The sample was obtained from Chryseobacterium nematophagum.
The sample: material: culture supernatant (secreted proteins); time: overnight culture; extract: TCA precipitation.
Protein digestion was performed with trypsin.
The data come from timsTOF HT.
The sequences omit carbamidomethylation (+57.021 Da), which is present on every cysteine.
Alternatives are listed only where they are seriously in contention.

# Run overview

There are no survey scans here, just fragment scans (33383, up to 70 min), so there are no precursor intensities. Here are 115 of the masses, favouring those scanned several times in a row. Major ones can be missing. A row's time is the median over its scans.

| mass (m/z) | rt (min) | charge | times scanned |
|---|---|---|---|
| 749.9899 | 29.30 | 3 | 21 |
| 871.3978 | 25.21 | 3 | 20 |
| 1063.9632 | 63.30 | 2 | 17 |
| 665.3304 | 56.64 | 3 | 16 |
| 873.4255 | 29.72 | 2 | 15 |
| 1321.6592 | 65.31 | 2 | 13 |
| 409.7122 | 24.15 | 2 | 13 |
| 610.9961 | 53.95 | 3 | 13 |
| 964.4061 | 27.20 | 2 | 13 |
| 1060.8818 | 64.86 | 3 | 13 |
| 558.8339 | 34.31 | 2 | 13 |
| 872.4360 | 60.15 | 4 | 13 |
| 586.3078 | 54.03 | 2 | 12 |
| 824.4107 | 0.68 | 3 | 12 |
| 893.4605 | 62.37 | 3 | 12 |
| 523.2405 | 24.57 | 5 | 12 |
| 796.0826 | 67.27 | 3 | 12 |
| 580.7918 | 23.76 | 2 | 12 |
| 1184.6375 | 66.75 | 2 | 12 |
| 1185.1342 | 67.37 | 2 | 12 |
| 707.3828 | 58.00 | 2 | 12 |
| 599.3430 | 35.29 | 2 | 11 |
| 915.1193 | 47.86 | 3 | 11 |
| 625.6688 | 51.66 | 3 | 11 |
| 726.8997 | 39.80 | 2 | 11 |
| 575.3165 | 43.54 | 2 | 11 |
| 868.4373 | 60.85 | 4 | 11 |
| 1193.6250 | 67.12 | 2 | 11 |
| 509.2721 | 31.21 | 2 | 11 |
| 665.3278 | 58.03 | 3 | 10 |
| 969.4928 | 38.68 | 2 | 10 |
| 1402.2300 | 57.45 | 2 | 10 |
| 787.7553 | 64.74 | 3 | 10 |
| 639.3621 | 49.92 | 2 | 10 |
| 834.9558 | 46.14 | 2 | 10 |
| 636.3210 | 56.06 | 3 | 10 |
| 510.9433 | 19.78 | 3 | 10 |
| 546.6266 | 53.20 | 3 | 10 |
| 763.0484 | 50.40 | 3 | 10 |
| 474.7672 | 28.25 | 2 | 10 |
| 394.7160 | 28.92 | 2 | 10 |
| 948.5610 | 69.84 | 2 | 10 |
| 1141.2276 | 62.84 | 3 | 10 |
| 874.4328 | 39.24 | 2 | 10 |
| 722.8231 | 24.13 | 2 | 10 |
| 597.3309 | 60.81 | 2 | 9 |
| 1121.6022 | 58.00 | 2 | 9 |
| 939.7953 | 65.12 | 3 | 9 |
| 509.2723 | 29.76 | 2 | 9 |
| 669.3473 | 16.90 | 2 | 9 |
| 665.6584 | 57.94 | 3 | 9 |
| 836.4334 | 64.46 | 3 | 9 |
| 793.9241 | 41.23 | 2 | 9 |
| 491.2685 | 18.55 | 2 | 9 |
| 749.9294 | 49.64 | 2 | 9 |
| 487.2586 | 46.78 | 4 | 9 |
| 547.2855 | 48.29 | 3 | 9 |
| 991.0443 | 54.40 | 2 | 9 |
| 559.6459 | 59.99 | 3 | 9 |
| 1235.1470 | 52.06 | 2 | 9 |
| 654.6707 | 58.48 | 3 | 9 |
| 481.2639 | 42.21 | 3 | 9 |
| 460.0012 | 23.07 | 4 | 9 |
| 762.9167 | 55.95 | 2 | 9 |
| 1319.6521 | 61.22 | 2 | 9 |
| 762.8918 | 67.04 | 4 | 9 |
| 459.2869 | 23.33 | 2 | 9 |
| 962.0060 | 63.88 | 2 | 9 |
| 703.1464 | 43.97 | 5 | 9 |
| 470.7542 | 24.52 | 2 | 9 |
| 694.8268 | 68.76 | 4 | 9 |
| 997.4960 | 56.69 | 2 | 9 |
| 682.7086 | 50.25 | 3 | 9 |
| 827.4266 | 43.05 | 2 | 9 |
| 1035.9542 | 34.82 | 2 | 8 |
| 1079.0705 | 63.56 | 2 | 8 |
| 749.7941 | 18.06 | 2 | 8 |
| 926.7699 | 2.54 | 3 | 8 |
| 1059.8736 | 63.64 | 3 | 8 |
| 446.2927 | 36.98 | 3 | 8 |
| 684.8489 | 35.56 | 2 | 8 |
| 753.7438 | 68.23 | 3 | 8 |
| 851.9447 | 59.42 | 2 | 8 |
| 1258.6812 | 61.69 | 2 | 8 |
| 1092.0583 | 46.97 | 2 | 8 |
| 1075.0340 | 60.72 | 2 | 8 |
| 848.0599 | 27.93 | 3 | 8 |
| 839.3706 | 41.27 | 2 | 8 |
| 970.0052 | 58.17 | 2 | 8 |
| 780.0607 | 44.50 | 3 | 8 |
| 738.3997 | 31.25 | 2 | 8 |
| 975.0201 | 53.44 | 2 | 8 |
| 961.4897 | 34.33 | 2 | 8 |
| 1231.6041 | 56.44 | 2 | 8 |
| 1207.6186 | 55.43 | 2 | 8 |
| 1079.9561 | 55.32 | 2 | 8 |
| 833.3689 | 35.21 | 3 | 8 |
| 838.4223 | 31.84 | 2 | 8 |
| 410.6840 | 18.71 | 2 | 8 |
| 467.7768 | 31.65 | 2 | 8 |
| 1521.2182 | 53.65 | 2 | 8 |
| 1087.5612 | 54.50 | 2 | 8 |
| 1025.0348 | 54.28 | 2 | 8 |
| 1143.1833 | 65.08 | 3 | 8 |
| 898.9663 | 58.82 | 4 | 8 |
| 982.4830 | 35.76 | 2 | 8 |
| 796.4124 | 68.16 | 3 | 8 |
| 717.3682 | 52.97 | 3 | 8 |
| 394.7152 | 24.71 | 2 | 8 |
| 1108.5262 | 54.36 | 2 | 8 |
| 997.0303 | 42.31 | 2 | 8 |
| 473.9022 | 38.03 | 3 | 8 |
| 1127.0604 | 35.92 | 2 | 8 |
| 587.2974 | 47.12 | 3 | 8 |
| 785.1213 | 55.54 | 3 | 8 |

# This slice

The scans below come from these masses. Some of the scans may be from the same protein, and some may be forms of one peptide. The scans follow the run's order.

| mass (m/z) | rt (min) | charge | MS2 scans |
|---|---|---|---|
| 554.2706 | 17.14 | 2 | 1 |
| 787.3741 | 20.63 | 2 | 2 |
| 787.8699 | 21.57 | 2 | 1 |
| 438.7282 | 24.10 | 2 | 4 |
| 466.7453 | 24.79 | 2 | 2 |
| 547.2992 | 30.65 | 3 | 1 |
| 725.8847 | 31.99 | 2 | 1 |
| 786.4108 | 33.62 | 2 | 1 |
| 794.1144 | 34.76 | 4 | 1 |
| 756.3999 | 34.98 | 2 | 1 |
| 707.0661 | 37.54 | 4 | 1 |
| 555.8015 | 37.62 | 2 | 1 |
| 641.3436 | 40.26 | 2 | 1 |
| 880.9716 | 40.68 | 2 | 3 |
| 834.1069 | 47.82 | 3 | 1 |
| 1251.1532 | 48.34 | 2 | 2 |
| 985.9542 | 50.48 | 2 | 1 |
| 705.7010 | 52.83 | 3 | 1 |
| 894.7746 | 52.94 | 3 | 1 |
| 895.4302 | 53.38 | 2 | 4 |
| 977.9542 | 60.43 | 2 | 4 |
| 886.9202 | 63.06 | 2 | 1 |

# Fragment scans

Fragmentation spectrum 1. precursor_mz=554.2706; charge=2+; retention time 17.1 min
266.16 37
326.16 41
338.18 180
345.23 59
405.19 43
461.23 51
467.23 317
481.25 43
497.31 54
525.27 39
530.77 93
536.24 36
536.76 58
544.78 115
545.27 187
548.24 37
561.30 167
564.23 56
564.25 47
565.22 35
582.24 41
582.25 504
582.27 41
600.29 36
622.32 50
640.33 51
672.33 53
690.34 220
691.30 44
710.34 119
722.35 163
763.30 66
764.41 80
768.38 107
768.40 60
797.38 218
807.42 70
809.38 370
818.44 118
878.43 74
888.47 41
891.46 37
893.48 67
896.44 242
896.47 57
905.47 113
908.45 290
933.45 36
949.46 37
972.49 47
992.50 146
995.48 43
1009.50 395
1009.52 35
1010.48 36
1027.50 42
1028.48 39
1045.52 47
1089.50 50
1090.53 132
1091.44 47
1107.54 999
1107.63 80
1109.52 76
ID: DSSKETDGLR
ID confidence: 0.90
Also possible: nothing close
From: Aminopeptidase N (D1632_07385, A0A3M7LBM9)
Peak labels: 345.23 [y3], 561.30 [y5], 690.34 [y6], 818.44 [y7], 905.47 [y8], 992.50 [y9], 672.33 [y6-18]

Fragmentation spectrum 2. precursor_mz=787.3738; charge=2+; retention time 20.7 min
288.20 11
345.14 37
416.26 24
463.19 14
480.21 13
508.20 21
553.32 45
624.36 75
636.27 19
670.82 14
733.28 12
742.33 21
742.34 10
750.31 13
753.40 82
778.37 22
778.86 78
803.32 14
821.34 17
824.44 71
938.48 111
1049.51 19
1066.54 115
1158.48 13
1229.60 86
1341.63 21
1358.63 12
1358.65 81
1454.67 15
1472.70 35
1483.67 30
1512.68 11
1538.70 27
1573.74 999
ID: TNEYQNAEAHQLR
ID confidence: 0.99
Also possible: nothing close
From: Aminopeptidase N (D1632_07385, A0A3M7LBM9)
Peak labels: 288.20 [y2], 416.26 [y3], 553.32 [y4], 624.36 [y5], 753.40 [y6], 824.44 [y7], 938.48 [y8], 1066.54 [y9], 1229.60 [y10], 1358.65 [y11], 1472.70 [y12], 345.14 [b3], 508.20 [b4], 636.27 [b5], 750.31 [b6], 821.34 [b7], 1158.48 [b10], 1049.51 [y9-17], 1341.63 [y11-17], 670.82 [y11-18(2+)], 1454.67 [y12-18], 733.28 [b6-17], 480.21 [a4], 778.37 [prec-18(2+)], 778.86 [prec-17(2+)], 1573.74 [prec]

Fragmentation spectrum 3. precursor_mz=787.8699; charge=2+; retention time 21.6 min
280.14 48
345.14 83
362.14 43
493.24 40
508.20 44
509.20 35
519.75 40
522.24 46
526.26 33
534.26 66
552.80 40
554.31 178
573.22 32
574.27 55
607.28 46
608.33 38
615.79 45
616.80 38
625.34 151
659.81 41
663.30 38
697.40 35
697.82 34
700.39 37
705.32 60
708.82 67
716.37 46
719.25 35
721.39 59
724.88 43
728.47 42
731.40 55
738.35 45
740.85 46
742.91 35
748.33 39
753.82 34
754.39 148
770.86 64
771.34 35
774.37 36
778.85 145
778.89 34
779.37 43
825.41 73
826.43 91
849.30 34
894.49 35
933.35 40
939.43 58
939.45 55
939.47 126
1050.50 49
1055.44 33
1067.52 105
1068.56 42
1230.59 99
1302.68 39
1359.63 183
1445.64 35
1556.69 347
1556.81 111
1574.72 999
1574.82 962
Against scan 2, this peptide measures about 0.99 Da heavier. Shared peaks include that scan's b3 and b4. Shifted by that mass: scan 2's y4 to 554.31, y5 to 625.34, y6 to 754.39, y7 to 825.41, y8 to 939.47.
ID: TNEYQNAEAHQ(deam)LR
ID confidence: 0.95
Also possible: nothing close
From: Aminopeptidase N (D1632_07385, A0A3M7LBM9)
Peak labels: 554.31 [y4], 625.34 [y5], 754.39 [y6], 825.41 [y7], 939.47 [y8], 1067.52 [y9], 534.26 [y9(2+)], 1230.59 [y10], 615.79 [y10(2+)], 1359.63 [y11], 345.14 [b3], 508.20 [b4], 1050.50 [y9-17], 607.28 [y10-17(2+)], 933.35 [b8-17], 778.85 [prec-18(2+)], 1574.72 [prec]

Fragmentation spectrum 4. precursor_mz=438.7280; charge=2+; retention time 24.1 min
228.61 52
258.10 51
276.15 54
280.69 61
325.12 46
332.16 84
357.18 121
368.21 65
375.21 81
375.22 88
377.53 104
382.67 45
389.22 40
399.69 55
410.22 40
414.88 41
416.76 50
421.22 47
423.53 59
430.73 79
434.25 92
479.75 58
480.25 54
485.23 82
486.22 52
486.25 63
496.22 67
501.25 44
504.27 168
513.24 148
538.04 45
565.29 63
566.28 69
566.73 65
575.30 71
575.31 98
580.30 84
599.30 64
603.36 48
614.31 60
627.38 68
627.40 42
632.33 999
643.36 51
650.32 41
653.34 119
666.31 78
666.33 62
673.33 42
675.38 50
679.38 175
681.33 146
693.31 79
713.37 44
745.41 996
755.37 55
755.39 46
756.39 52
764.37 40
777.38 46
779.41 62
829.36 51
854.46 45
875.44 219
ID: MLGAEVEK
ID confidence: 0.99
Also possible: nothing close
From: Aminopeptidase N (D1632_07385, A0A3M7LBM9)
Peak labels: 276.15 [y2], 375.22 [y3], 504.27 [y4], 575.30 [y5], 632.33 [y6], 745.41 [y7], 486.25 [y4-18], 614.31 [y6-18], 357.18 [int(GAEV)]

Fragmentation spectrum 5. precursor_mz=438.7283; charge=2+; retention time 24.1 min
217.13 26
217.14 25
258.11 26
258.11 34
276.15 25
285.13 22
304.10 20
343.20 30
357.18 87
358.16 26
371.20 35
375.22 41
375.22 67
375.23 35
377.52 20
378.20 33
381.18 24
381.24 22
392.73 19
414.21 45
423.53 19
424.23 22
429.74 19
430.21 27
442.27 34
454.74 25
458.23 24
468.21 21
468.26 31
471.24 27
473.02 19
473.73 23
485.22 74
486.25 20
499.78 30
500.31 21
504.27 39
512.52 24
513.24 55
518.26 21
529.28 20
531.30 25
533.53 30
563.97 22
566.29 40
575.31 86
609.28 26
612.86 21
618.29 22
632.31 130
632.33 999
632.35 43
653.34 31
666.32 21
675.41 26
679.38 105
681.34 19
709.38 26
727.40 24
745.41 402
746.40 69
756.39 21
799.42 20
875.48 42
The same precursor as scan 4 and at about the same time. Shared peaks include that scan's y2, y3, y4, y5, y6 and y7.
ID: MLGAEVEK
ID confidence: 0.99
Also possible: nothing close
From: Aminopeptidase N (D1632_07385, A0A3M7LBM9)
Peak labels: 276.15 [y2], 375.22 [y3], 504.27 [y4], 575.31 [y5], 632.33 [y6], 745.41 [y7], 486.25 [y4-18], 727.40 [y7-18], 217.13 [a2], 430.21 [prec-17(2+)], 258.11 [int(GAE)], 357.18 [int(GAEV)], 358.16 [int(EVE)], 371.20 [int(LGAE)]

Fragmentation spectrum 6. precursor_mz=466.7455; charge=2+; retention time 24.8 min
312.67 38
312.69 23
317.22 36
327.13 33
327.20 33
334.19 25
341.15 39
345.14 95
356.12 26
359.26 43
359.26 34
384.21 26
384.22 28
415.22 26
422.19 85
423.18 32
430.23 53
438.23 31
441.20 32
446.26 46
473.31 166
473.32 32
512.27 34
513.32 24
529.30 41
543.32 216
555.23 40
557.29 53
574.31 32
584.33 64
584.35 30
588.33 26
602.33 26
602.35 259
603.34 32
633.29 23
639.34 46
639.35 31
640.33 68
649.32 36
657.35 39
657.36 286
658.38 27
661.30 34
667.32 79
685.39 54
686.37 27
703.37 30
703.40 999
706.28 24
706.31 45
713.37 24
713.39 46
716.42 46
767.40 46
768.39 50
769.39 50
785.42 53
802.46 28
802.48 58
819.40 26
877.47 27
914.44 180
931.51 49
ID: FQNPELGK
ID confidence: 0.99
Also possible: nothing close
From: Aminopeptidase N (D1632_07385, A0A3M7LBM9)
Peak labels: 317.22 [y3], 446.26 [y4], 543.32 [y5], 657.36 [y6], 785.42 [y7], 639.35 [y6-18], 640.33 [y6-17], 767.40 [y7-18], 768.39 [y7-17], 384.21 [y7-18(2+)], 769.39 [y7-17+i]

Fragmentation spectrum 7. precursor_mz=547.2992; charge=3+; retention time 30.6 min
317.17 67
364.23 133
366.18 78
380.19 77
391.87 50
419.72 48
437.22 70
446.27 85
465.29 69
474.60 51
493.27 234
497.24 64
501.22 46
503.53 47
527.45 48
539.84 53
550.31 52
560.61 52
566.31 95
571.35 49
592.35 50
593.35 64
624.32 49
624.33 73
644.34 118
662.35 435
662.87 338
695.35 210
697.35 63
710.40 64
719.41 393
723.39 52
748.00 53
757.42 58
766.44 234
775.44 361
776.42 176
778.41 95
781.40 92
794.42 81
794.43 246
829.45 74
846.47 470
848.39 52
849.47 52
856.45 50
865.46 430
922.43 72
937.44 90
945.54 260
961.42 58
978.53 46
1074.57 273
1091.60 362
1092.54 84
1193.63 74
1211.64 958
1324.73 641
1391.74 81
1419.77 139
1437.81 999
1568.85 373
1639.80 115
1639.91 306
ID: AMLIHEVALDTNGKK
ID confidence: 0.99
Also possible: nothing close
From: Aminopeptidase N (D1632_07385, A0A3M7LBM9)
Peak labels: 446.27 [y4], 662.35 [y6], 775.44 [y7], 846.47 [y8], 945.54 [y9], 1074.57 [y10], 1211.64 [y11], 1324.73 [y12], 662.87 [y12(2+)], 1437.81 [y13], 719.41 [y13(2+)], 1568.85 [y14], 566.31 [b5], 695.35 [b6], 794.43 [b7], 865.46 [b8], 978.53 [b9], 644.34 [y6-18], 757.42 [y7-18], 829.45 [y8-17], 1193.63 [y11-18], 710.40 [y13-18(2+)], 776.42 [b7-18], 364.23 [int(LIH)], 366.18 [int(HEV)], 380.19 [int(IHE)], 437.22 [int(HEVA)]

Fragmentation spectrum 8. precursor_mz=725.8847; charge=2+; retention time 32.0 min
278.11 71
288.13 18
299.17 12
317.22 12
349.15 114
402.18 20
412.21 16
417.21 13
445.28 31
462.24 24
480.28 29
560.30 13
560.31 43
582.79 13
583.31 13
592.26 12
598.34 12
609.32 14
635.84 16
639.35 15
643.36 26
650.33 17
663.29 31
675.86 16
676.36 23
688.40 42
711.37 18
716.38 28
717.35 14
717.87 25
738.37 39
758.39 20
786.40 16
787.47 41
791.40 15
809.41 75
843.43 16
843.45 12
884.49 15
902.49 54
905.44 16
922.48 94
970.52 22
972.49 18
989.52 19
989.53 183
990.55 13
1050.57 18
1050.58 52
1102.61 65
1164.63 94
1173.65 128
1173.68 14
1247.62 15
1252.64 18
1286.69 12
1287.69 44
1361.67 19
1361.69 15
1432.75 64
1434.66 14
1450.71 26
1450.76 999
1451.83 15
ID: YNALSDVKDQLGK
ID confidence: 0.99
Also possible: nothing close
From: Aminopeptidase N (D1632_07385, A0A3M7LBM9)
Peak labels: 317.22 [y3], 445.28 [y4], 560.31 [y5], 688.40 [y6], 787.47 [y7], 902.49 [y8], 989.53 [y9], 1102.61 [y10], 1173.65 [y11], 1287.69 [y12], 278.11 [b2], 349.15 [b3], 462.24 [b4], 1247.62 [b11], 884.49 [y8-18], 972.49 [y9-17], 635.84 [y12-17(2+)], 717.35 [prec-17(2+)], 1450.76 [prec], 299.17 [int(NAL)]
Looks chimeric with: TWNKLAEEGYIK (2+, m/z 726.38): 288.13 [b2], 402.18 [b3], 480.28 [y4], 643.36 [b5], 738.37 [y6], 809.41 [y7], 922.48 [y8], 1050.58 [y9], 1164.63 [y10]

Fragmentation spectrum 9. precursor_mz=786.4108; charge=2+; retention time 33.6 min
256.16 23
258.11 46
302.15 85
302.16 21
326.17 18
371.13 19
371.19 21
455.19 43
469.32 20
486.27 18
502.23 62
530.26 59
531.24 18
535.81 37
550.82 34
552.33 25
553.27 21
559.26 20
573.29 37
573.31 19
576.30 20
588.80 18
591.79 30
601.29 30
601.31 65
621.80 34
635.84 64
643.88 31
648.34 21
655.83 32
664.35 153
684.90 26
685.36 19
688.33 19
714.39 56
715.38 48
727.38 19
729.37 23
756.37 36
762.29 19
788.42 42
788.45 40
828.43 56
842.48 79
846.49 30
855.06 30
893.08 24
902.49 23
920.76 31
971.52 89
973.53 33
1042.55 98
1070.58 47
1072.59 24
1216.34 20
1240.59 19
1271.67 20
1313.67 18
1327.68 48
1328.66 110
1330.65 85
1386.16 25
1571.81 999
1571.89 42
ID: MLGAEVEKLAGNDPK
ID confidence: 0.99
Also possible: nothing close
From: Aminopeptidase N (D1632_07385, A0A3M7LBM9)
Peak labels: 530.26 [y5], 601.29 [y6], 714.39 [y7], 842.48 [y8], 1070.58 [y10], 635.84 [y12(2+)], 1327.68 [y13], 664.35 [y13(2+)], 302.15 [b3], 502.23 [b5], 601.31 [b6], 971.52 [b9], 486.27 [b9(2+)], 1042.55 [b10], 1328.66 [b13], 655.83 [b13-18(2+)], 1571.81 [prec], 258.11 [int(GAE)], 371.19 [int(LGAE)]

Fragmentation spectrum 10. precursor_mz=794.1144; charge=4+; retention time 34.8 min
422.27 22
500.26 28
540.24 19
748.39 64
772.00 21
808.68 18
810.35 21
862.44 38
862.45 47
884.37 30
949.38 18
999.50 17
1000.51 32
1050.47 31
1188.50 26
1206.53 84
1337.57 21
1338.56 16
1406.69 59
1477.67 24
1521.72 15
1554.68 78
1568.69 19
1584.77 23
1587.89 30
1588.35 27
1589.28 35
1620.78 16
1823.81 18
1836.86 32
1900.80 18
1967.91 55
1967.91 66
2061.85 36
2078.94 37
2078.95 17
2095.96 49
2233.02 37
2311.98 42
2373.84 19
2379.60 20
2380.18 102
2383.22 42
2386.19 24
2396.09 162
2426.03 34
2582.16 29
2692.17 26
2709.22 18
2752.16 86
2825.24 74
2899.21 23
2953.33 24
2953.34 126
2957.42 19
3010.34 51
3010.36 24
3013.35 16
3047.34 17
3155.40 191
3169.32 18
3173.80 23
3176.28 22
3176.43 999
ID: YGKDQADYHQMTDVDMYIHNPNDFKK
ID confidence: 0.99
Also possible: nothing close
From: Aminopeptidase N (D1632_07385, A0A3M7LBM9)
Peak labels: 422.27 [y3], 748.39 [y6], 862.44 [y7], 999.50 [y8], 500.26 [y8(2+)], 1406.69 [y11], 1521.72 [y12], 1620.78 [y13], 1836.86 [y15], 1967.91 [y16], 2095.96 [y17], 2233.02 [y18], 2396.09 [y19], 2582.16 [y21], 2825.24 [y23], 2953.33 [y24], 3010.34 [y25], 1206.53 [b10], 1337.57 [b11], 884.37 [b15(2+)], 2061.85 [b17], 2311.98 [b19], 2426.03 [b20], 2752.16 [b23], 2899.21 [b24], 2078.94 [y17-17], 2692.17 [y22-18], 1188.50 [b10-18]

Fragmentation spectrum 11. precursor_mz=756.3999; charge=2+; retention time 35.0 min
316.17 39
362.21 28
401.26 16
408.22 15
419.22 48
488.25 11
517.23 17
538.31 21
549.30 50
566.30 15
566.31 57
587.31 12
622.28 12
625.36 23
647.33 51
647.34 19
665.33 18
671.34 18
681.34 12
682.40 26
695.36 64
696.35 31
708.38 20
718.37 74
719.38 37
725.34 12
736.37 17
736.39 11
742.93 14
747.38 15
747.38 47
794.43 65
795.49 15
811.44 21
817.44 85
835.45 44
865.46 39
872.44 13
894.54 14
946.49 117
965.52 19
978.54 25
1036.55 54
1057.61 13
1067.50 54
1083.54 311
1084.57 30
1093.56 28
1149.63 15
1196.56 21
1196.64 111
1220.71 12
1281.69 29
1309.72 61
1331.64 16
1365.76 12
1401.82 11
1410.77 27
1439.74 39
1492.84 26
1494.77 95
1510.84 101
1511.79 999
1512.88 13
Compared with scan 7, this peptide measures about 128.09 Da lighter. Shared peaks include that scan's b5, b6, b7, b8 and b9. Shifted by that mass: that scan's y7 to 647.33 (y6 here), y8 to 718.37 (y7 here), y9 to 817.44 (y8 here), y10 to 946.49 (y9 here), y11 to 1083.54 (y10 here).
ID: AMLIHEVALDTNGK
ID confidence: 0.99
Also possible: nothing close
From: Aminopeptidase N (D1632_07385, A0A3M7LBM9)
Peak labels: 419.22 [y4], 647.33 [y6], 718.37 [y7], 817.44 [y8], 946.49 [y9], 1083.54 [y10], 1196.64 [y11], 1309.72 [y12], 316.17 [b3], 566.31 [b5], 695.36 [b6], 794.43 [b7], 865.46 [b8], 978.54 [b9], 1093.56 [b10], 517.23 [y5-17], 538.31 [a5], 747.38 [prec-18(2+)], 1511.79 [prec]

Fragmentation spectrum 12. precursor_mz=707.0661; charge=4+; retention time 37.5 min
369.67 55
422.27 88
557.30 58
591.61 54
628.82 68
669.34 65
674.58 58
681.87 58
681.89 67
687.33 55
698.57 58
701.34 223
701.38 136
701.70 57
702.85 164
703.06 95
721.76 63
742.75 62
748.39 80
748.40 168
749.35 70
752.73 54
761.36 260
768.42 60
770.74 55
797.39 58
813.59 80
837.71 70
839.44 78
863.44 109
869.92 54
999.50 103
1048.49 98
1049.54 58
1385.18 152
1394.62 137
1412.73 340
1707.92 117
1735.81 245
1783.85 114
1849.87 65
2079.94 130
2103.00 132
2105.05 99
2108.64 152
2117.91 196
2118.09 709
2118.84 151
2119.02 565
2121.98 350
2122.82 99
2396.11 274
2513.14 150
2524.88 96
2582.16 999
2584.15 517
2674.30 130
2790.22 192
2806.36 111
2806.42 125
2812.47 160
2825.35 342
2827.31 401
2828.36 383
Against scan 10, the neutral mass is about 348.19 Da lighter. Recurring here: scan 10's y3, y6, y8, y19 and y21.
ID: DQADYHQMTDVDMYIHNPNDFKK
ID confidence: 0.90
Also possible: nothing close
From: Aminopeptidase N (D1632_07385, A0A3M7LBM9)
Peak labels: 422.27 [y3], 748.40 [y6], 999.50 [y8], 761.36 [y12(2+)], 1735.81 [y14], 1048.49 [y17(2+)], 2396.11 [y19], 837.71 [y20(3+)], 2582.16 [y21]

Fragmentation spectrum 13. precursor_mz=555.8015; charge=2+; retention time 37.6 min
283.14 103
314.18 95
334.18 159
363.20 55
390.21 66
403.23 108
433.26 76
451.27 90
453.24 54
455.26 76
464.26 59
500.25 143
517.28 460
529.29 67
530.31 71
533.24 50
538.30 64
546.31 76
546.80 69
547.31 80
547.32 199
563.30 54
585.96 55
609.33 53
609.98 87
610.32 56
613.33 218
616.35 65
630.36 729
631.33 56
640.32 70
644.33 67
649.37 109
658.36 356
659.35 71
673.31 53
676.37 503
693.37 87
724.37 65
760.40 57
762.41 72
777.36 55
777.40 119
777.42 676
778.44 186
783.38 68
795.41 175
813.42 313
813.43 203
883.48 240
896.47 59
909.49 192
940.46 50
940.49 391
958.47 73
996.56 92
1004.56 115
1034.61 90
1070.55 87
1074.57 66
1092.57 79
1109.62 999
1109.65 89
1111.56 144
ID: GLYFINAQGK
ID confidence: 0.99
Also possible: nothing close
From: Aminopeptidase N (D1632_07385, A0A3M7LBM9)
Peak labels: 403.23 [y4], 517.28 [y5], 630.36 [y6], 777.42 [y7], 940.49 [y8], 334.18 [b3], 314.18 [y3-18], 500.25 [y5-17], 613.33 [y6-17], 760.40 [y7-17], 546.80 [prec-18(2+)]

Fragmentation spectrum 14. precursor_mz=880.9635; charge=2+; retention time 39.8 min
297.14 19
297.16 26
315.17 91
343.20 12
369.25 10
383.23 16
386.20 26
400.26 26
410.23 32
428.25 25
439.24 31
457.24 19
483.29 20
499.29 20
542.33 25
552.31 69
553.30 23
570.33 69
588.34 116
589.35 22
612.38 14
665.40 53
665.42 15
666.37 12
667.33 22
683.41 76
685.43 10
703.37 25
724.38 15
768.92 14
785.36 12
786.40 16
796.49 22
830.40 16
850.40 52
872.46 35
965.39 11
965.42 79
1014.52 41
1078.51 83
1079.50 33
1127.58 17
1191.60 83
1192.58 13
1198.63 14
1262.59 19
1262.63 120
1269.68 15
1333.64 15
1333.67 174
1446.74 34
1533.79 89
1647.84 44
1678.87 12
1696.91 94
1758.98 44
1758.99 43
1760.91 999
ID: INSIAAIIDM(ox)DPSKEK
ID confidence: 0.99
Also possible: nothing close
From: Aminopeptidase N (D1632_07385, A0A3M7LBM9)
Peak labels: 588.34 [y5], 703.37 [y6], 850.40 [y7], 965.42 [y8], 1078.51 [y9], 1191.60 [y10], 1262.63 [y11], 1333.67 [y12], 667.33 [y12(2+)], 1446.74 [y13], 1533.79 [y14], 1647.84 [y15], 315.17 [b3], 428.25 [b4], 499.29 [b5], 570.33 [b6], 683.41 [b7], 796.49 [b8], 786.40 [y7-64], 1014.52 [y9-64], 1198.63 [y11-64], 297.16 [b3-18], 410.23 [b4-18], 552.31 [b6-18], 553.30 [b6-17], 665.40 [b7-18], 666.37 [b7-17], 400.26 [a4], 542.33 [a6], 872.46 [prec-17(2+)], 1760.91 [prec], 343.20 [int(SIAA)], 369.25 [int(IAAI)]

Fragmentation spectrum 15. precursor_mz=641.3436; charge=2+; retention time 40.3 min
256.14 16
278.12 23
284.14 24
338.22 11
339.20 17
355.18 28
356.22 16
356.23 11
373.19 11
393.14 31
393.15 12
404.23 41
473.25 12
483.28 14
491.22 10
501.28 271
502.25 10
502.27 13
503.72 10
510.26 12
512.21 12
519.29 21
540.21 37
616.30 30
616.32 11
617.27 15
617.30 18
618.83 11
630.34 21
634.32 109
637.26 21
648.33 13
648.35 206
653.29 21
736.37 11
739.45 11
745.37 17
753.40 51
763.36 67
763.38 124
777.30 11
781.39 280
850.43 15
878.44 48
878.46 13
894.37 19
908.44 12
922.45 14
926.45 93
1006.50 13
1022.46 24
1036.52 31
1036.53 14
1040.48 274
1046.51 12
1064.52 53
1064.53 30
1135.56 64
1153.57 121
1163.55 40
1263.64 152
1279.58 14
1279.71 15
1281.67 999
ID: KLNYDFPWAK
ID confidence: 0.90
Also possible: nothing close
From: Aminopeptidase N (D1632_07385, A0A3M7LBM9)
Peak labels: 404.23 [y3], 501.28 [y4], 648.35 [y5], 763.38 [y6], 926.45 [y7], 1040.48 [y8], 1153.57 [y9], 356.23 [b3], 519.29 [b4], 634.32 [b5], 781.39 [b6], 878.44 [b7], 1064.52 [b8], 1135.56 [b9], 745.37 [y6-18], 373.19 [y6-18(2+)], 908.44 [y7-18], 1022.46 [y8-18], 338.22 [b3-18], 339.20 [b3-17], 502.27 [b4-17], 616.30 [b5-18], 617.30 [b5-17], 1046.51 [b8-18], 753.40 [a6], 1036.53 [a8], 1281.67 [prec], 256.14 [int(PW-28)], 284.14 [int(PW)], 355.18 [int(PWA)], 393.14 [int(NYD)], 502.25 [int(FPWA)], 540.21 [int(NYDF)]

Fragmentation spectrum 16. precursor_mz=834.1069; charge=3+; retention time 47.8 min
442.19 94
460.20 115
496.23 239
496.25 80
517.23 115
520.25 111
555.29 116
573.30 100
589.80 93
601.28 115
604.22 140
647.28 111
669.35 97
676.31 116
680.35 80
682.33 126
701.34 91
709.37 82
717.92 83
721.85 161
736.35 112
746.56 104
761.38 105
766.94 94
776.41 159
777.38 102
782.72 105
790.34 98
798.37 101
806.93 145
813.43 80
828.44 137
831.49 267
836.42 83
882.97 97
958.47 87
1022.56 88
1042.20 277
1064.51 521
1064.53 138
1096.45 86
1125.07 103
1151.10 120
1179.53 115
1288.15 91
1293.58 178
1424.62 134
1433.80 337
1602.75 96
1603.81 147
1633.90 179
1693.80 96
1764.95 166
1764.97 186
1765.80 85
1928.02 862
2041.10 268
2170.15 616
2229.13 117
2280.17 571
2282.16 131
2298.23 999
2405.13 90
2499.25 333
ID: TTQEIYMTVPDKYVTLSNGVLK
ID confidence: 0.90
Also possible: nothing close
From: Aminopeptidase N (D1632_07385, A0A3M7LBM9)
Peak labels: 831.49 [y8], 1433.80 [y13], 766.94 [y14(2+)], 1633.90 [y15], 1764.95 [y16], 882.97 [y16(2+)], 1928.02 [y17], 2041.10 [y18], 2170.15 [y19], 2298.23 [y20], 460.20 [b4], 573.30 [b5], 736.35 [b6], 2280.17 [y20-18], 442.19 [b4-18], 777.38 [b13-17(2+)]

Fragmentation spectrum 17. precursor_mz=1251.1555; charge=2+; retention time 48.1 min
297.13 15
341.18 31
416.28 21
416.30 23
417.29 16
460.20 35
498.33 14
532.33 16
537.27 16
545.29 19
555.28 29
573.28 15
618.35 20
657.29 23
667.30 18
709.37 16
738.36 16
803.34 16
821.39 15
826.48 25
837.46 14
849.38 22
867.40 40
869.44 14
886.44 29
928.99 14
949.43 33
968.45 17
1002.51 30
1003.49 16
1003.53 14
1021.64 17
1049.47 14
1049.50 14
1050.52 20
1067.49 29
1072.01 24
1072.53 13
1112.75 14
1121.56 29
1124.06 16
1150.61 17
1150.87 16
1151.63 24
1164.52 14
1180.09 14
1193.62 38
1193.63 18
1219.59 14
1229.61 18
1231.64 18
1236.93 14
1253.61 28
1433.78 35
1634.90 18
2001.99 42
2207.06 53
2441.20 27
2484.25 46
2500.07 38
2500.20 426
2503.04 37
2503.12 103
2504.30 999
Compared with scan 16, the neutral mass is about 1.00 Da heavier. Recurring here: scan 16's b4 and b5. Moved by the same mass: that scan's y15 to 1634.90.
ID: TTQEIYMTVPDKYVTLSN(deam)GVLK
ID confidence: 0.65
Also possible: nothing close
From: Aminopeptidase N (D1632_07385, A0A3M7LBM9), if the peptide is right
Peak labels: 416.28 [y4], 618.35 [y6], 1634.90 [y15], 460.20 [b4], 573.28 [b5], 867.40 [b7], 968.45 [b8], 1067.49 [b9], 1072.01 [b19(2+)], 1121.56 [b20(2+)], 709.37 [y13-17(2+)], 555.28 [b5-18], 849.38 [b7-18], 1049.50 [b9-18], 545.29 [a5]

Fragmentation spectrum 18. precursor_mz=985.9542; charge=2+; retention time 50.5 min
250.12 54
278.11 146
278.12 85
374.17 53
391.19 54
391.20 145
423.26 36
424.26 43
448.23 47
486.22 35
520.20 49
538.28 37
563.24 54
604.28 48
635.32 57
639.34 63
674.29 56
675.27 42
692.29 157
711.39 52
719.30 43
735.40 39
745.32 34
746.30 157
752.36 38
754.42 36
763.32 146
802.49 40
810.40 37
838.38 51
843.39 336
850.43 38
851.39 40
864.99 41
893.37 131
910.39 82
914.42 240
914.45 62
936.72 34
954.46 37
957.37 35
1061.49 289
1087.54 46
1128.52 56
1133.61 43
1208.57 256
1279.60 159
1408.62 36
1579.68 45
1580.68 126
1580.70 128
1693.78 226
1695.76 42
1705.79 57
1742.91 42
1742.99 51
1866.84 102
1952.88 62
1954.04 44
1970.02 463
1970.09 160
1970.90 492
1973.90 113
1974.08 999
ID: NYLGDEAFFAGM(ox)TDYLK
ID confidence: 0.99
Also possible: nothing close
From: Aminopeptidase N (D1632_07385, A0A3M7LBM9)
Peak labels: 423.26 [y3], 538.28 [y4], 639.34 [y5], 843.39 [y7], 914.42 [y8], 1061.49 [y9], 1208.57 [y10], 1279.60 [y11], 1408.62 [y12], 1580.70 [y14], 1693.78 [y15], 278.11 [b2], 391.20 [b3], 448.23 [b4], 563.24 [b5], 692.29 [b6], 763.32 [b7], 910.39 [b8], 1128.52 [b10], 850.43 [y8-64], 838.38 [y15-18(2+)], 374.17 [b3-17], 675.27 [b6-17], 745.32 [b7-18], 746.30 [b7-17], 893.37 [b8-17], 250.12 [a2]

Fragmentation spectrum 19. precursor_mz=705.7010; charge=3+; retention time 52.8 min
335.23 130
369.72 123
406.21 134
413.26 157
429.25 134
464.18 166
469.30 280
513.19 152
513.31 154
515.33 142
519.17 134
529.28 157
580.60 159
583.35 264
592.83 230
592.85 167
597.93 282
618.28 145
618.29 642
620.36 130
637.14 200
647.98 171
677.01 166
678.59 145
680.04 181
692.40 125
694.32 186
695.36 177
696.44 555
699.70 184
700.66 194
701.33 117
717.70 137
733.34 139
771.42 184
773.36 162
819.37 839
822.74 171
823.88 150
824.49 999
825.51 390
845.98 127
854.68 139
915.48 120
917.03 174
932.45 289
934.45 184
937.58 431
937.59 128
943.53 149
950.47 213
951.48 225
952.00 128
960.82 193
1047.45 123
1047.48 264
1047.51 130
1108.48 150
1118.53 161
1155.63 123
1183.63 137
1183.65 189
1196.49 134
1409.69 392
ID: LRIEALQLMDLSNPDQMK
ID confidence: 0.99
Also possible: nothing close
From: Aminopeptidase N (D1632_07385, A0A3M7LBM9)
Peak labels: 406.21 [y3], 618.29 [y5], 819.37 [y7], 932.45 [y8], 1047.48 [y9], 583.35 [b5], 696.44 [b6], 824.49 [b7], 937.58 [b8], 469.30 [b8(2+)], 1183.65 [b10], 692.40 [b12(2+)], 701.33 [y12-18(2+)], 699.70 [prec-18(3+)]

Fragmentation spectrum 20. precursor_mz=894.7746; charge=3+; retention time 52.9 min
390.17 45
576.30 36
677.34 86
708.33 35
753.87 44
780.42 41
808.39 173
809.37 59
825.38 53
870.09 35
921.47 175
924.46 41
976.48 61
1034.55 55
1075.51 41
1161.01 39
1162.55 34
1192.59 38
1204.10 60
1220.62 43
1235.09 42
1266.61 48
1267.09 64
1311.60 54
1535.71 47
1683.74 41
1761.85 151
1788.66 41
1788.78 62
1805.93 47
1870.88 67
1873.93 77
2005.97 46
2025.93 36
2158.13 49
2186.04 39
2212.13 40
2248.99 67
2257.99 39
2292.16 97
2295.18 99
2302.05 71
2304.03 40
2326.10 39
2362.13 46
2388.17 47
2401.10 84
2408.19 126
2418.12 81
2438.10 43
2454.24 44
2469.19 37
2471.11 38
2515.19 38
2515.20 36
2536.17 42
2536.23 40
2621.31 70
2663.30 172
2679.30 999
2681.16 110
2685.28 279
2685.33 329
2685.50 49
ID: FQNPELGKAAEEGYNLIMTSDNLK
ID confidence: 0.90
Also possible: nothing close
From: Aminopeptidase N (D1632_07385, A0A3M7LBM9)
Peak labels: 576.30 [y5], 677.34 [y6], 808.39 [y7], 921.47 [y8], 1034.55 [y9], 1204.10 [y22(2+)], 390.17 [b3], 1761.85 [b16], 2005.97 [b18], 2536.23 [b23]

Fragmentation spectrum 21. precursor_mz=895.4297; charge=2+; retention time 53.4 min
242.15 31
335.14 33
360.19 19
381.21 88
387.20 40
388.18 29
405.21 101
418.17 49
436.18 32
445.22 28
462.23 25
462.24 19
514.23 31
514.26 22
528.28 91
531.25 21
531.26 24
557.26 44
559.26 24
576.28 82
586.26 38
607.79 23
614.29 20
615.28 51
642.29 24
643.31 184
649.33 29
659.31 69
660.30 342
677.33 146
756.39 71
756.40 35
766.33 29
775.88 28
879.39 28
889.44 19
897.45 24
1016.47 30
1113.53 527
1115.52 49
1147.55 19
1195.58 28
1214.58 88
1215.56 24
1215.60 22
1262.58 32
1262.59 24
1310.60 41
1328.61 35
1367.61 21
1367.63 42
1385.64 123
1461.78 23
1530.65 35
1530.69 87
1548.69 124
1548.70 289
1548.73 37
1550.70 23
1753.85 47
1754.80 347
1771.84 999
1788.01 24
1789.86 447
ID: QIYGNTPEMIDFFSK
ID confidence: 0.99
Also possible: nothing close
From: Aminopeptidase N (D1632_07385, A0A3M7LBM9)
Peak labels: 381.21 [y3], 528.28 [y4], 643.31 [y5], 756.39 [y6], 1016.47 [y8], 1113.53 [y9], 557.26 [y9(2+)], 1214.58 [y10], 607.79 [y10(2+)], 1328.61 [y11], 1385.64 [y12], 1548.70 [y13], 242.15 [b2], 405.21 [b3], 462.23 [b4], 576.28 [b5], 677.33 [b6], 1147.55 [b10], 1262.58 [b11], 1310.60 [y11-18], 1367.63 [y12-18], 1530.69 [y13-18], 766.33 [y13-17(2+)], 387.20 [b3-18], 388.18 [b3-17], 559.26 [b5-17], 659.31 [b6-18], 660.30 [b6-17], 649.33 [a6], 1789.86 [prec], 335.14 [int(YGN)], 436.18 [int(YGNT)]

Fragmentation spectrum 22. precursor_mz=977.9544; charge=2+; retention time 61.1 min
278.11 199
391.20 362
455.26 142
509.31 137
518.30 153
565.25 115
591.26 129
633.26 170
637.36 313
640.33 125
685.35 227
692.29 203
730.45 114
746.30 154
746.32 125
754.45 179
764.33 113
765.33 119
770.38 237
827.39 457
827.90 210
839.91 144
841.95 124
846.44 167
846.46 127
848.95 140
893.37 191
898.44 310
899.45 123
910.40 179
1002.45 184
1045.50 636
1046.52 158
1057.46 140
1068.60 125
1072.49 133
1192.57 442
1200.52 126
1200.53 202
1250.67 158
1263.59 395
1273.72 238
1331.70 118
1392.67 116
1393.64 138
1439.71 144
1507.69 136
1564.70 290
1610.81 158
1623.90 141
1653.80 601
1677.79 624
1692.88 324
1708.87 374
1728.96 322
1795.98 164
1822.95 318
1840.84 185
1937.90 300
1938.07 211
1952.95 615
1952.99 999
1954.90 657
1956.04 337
Against scan 18, the neutral mass is about 16.00 Da lighter. The peaks in common include that scan's b2, b3, b6 and b8. Moved by the same mass: that scan's y7 to 827.39, y8 to 898.44, y9 to 1045.50, y10 to 1192.57, y11 to 1263.59.
ID: NYLGDEAFFAGMTDYLK
ID confidence: 0.99
Also possible: nothing close
From: Aminopeptidase N (D1632_07385, A0A3M7LBM9)
Peak labels: 770.38 [y6], 827.39 [y7], 898.44 [y8], 1045.50 [y9], 1192.57 [y10], 1263.59 [y11], 1392.67 [y12], 1507.69 [y13], 1564.70 [y14], 1677.79 [y15], 1840.84 [y16], 278.11 [b2], 391.20 [b3], 692.29 [b6], 910.40 [b8], 1057.46 [b9], 746.30 [b7-17], 893.37 [b8-17], 1954.90 [prec]

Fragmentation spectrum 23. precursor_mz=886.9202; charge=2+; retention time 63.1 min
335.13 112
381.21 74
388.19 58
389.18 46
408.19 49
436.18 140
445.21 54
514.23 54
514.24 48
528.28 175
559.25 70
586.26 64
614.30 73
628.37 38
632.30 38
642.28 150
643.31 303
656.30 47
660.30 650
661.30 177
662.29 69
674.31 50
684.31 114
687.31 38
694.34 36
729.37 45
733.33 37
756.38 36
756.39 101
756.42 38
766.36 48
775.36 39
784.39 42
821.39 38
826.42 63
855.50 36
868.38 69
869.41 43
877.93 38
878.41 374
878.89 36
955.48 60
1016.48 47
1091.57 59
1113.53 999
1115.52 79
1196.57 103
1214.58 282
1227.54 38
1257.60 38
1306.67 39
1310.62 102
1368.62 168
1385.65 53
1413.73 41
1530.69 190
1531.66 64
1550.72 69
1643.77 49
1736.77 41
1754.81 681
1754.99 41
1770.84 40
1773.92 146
Compared with scan 21, this peptide measures about 17.02 Da lighter. Shared peaks include scan 21's y3, y4, y5, y6, y8, y9, y10 and y12. Moved by the same mass: scan 21's b3 to 388.19, b4 to 445.21, b5 to 559.25, b6 to 660.30.
ID: (pyro)-QIYGNTPEMIDFFSK
ID confidence: 0.99
Also possible: nothing close
From: Aminopeptidase N (D1632_07385, A0A3M7LBM9)
Peak labels: 381.21 [y3], 528.28 [y4], 643.31 [y5], 756.39 [y6], 1016.48 [y8], 1113.53 [y9], 1214.58 [y10], 1385.65 [y12], 388.19 [b3], 445.21 [b4], 559.25 [b5], 660.30 [b6], 869.41 [y7-18], 1196.57 [y10-18], 1310.62 [y11-18], 656.30 [y11-17(2+)], 1368.62 [y12-17], 684.31 [y12-18(2+)], 1530.69 [y13-18], 1531.66 [y13-17], 1643.77 [y14-18], 642.28 [b6-18], 868.38 [b8-18], 1227.54 [b11-18], 632.30 [a6], 878.41 [prec-17(2+)], 335.13 [int(YGN)], 436.18 [int(YGNT)]

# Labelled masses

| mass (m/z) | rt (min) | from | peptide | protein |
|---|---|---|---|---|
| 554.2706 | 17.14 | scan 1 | DSSKETDGLR | Aminopeptidase N (A0A3M7LBM9) |
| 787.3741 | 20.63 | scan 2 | TNEYQNAEAHQLR | Aminopeptidase N (A0A3M7LBM9) |
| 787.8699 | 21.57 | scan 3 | TNEYQNAEAHQ(deam)LR | Aminopeptidase N (A0A3M7LBM9) |
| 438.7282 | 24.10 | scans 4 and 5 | MLGAEVEK | Aminopeptidase N (A0A3M7LBM9) |
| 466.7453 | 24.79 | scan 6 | FQNPELGK | Aminopeptidase N (A0A3M7LBM9) |
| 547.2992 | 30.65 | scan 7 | AMLIHEVALDTNGKK | Aminopeptidase N (A0A3M7LBM9) |
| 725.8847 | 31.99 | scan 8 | YNALSDVKDQLGK | Aminopeptidase N (A0A3M7LBM9) |
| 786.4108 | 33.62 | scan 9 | MLGAEVEKLAGNDPK | Aminopeptidase N (A0A3M7LBM9) |
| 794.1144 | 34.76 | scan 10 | YGKDQADYHQMTDVDMYIHNPNDFKK | Aminopeptidase N (A0A3M7LBM9) |
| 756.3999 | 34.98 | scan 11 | AMLIHEVALDTNGK | Aminopeptidase N (A0A3M7LBM9) |
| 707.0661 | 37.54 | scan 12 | DQADYHQMTDVDMYIHNPNDFKK | Aminopeptidase N (A0A3M7LBM9) |
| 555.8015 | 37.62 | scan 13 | GLYFINAQGK | Aminopeptidase N (A0A3M7LBM9) |
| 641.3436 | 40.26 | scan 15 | KLNYDFPWAK | Aminopeptidase N (A0A3M7LBM9) |
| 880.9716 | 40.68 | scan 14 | INSIAAIIDM(ox)DPSKEK | Aminopeptidase N (A0A3M7LBM9) |
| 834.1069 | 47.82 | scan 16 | TTQEIYMTVPDKYVTLSNGVLK | Aminopeptidase N (A0A3M7LBM9) |
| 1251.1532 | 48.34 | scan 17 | TTQEIYMTVPDKYVTLSN(deam)GVLK (uncertain) | Aminopeptidase N (A0A3M7LBM9), if the peptide is right |
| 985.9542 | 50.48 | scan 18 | NYLGDEAFFAGM(ox)TDYLK | Aminopeptidase N (A0A3M7LBM9) |
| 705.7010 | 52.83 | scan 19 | LRIEALQLMDLSNPDQMK | Aminopeptidase N (A0A3M7LBM9) |
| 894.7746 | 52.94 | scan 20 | FQNPELGKAAEEGYNLIMTSDNLK | Aminopeptidase N (A0A3M7LBM9) |
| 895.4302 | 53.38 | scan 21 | QIYGNTPEMIDFFSK | Aminopeptidase N (A0A3M7LBM9) |
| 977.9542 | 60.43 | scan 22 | NYLGDEAFFAGMTDYLK | Aminopeptidase N (A0A3M7LBM9) |
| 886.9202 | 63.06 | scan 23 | (pyro)-QIYGNTPEMIDFFSK | Aminopeptidase N (A0A3M7LBM9) |

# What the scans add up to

- Scans 1, 2, 3, 4, 5, 6, 7, 8, 9, 10, 11, 12, 13, 14, 15, 16, 18, 19, 20, 21, 22 and 23: 18 peptides of Aminopeptidase N (D1632_07385, A0A3M7LBM9). These scans cover residues 82-96, 148-157, 188-219, 267-291, 374-399, 430-459, 586-598, 617-649, 685-700 and 747-770 of its 836 residues. Scan 17 may belong here too.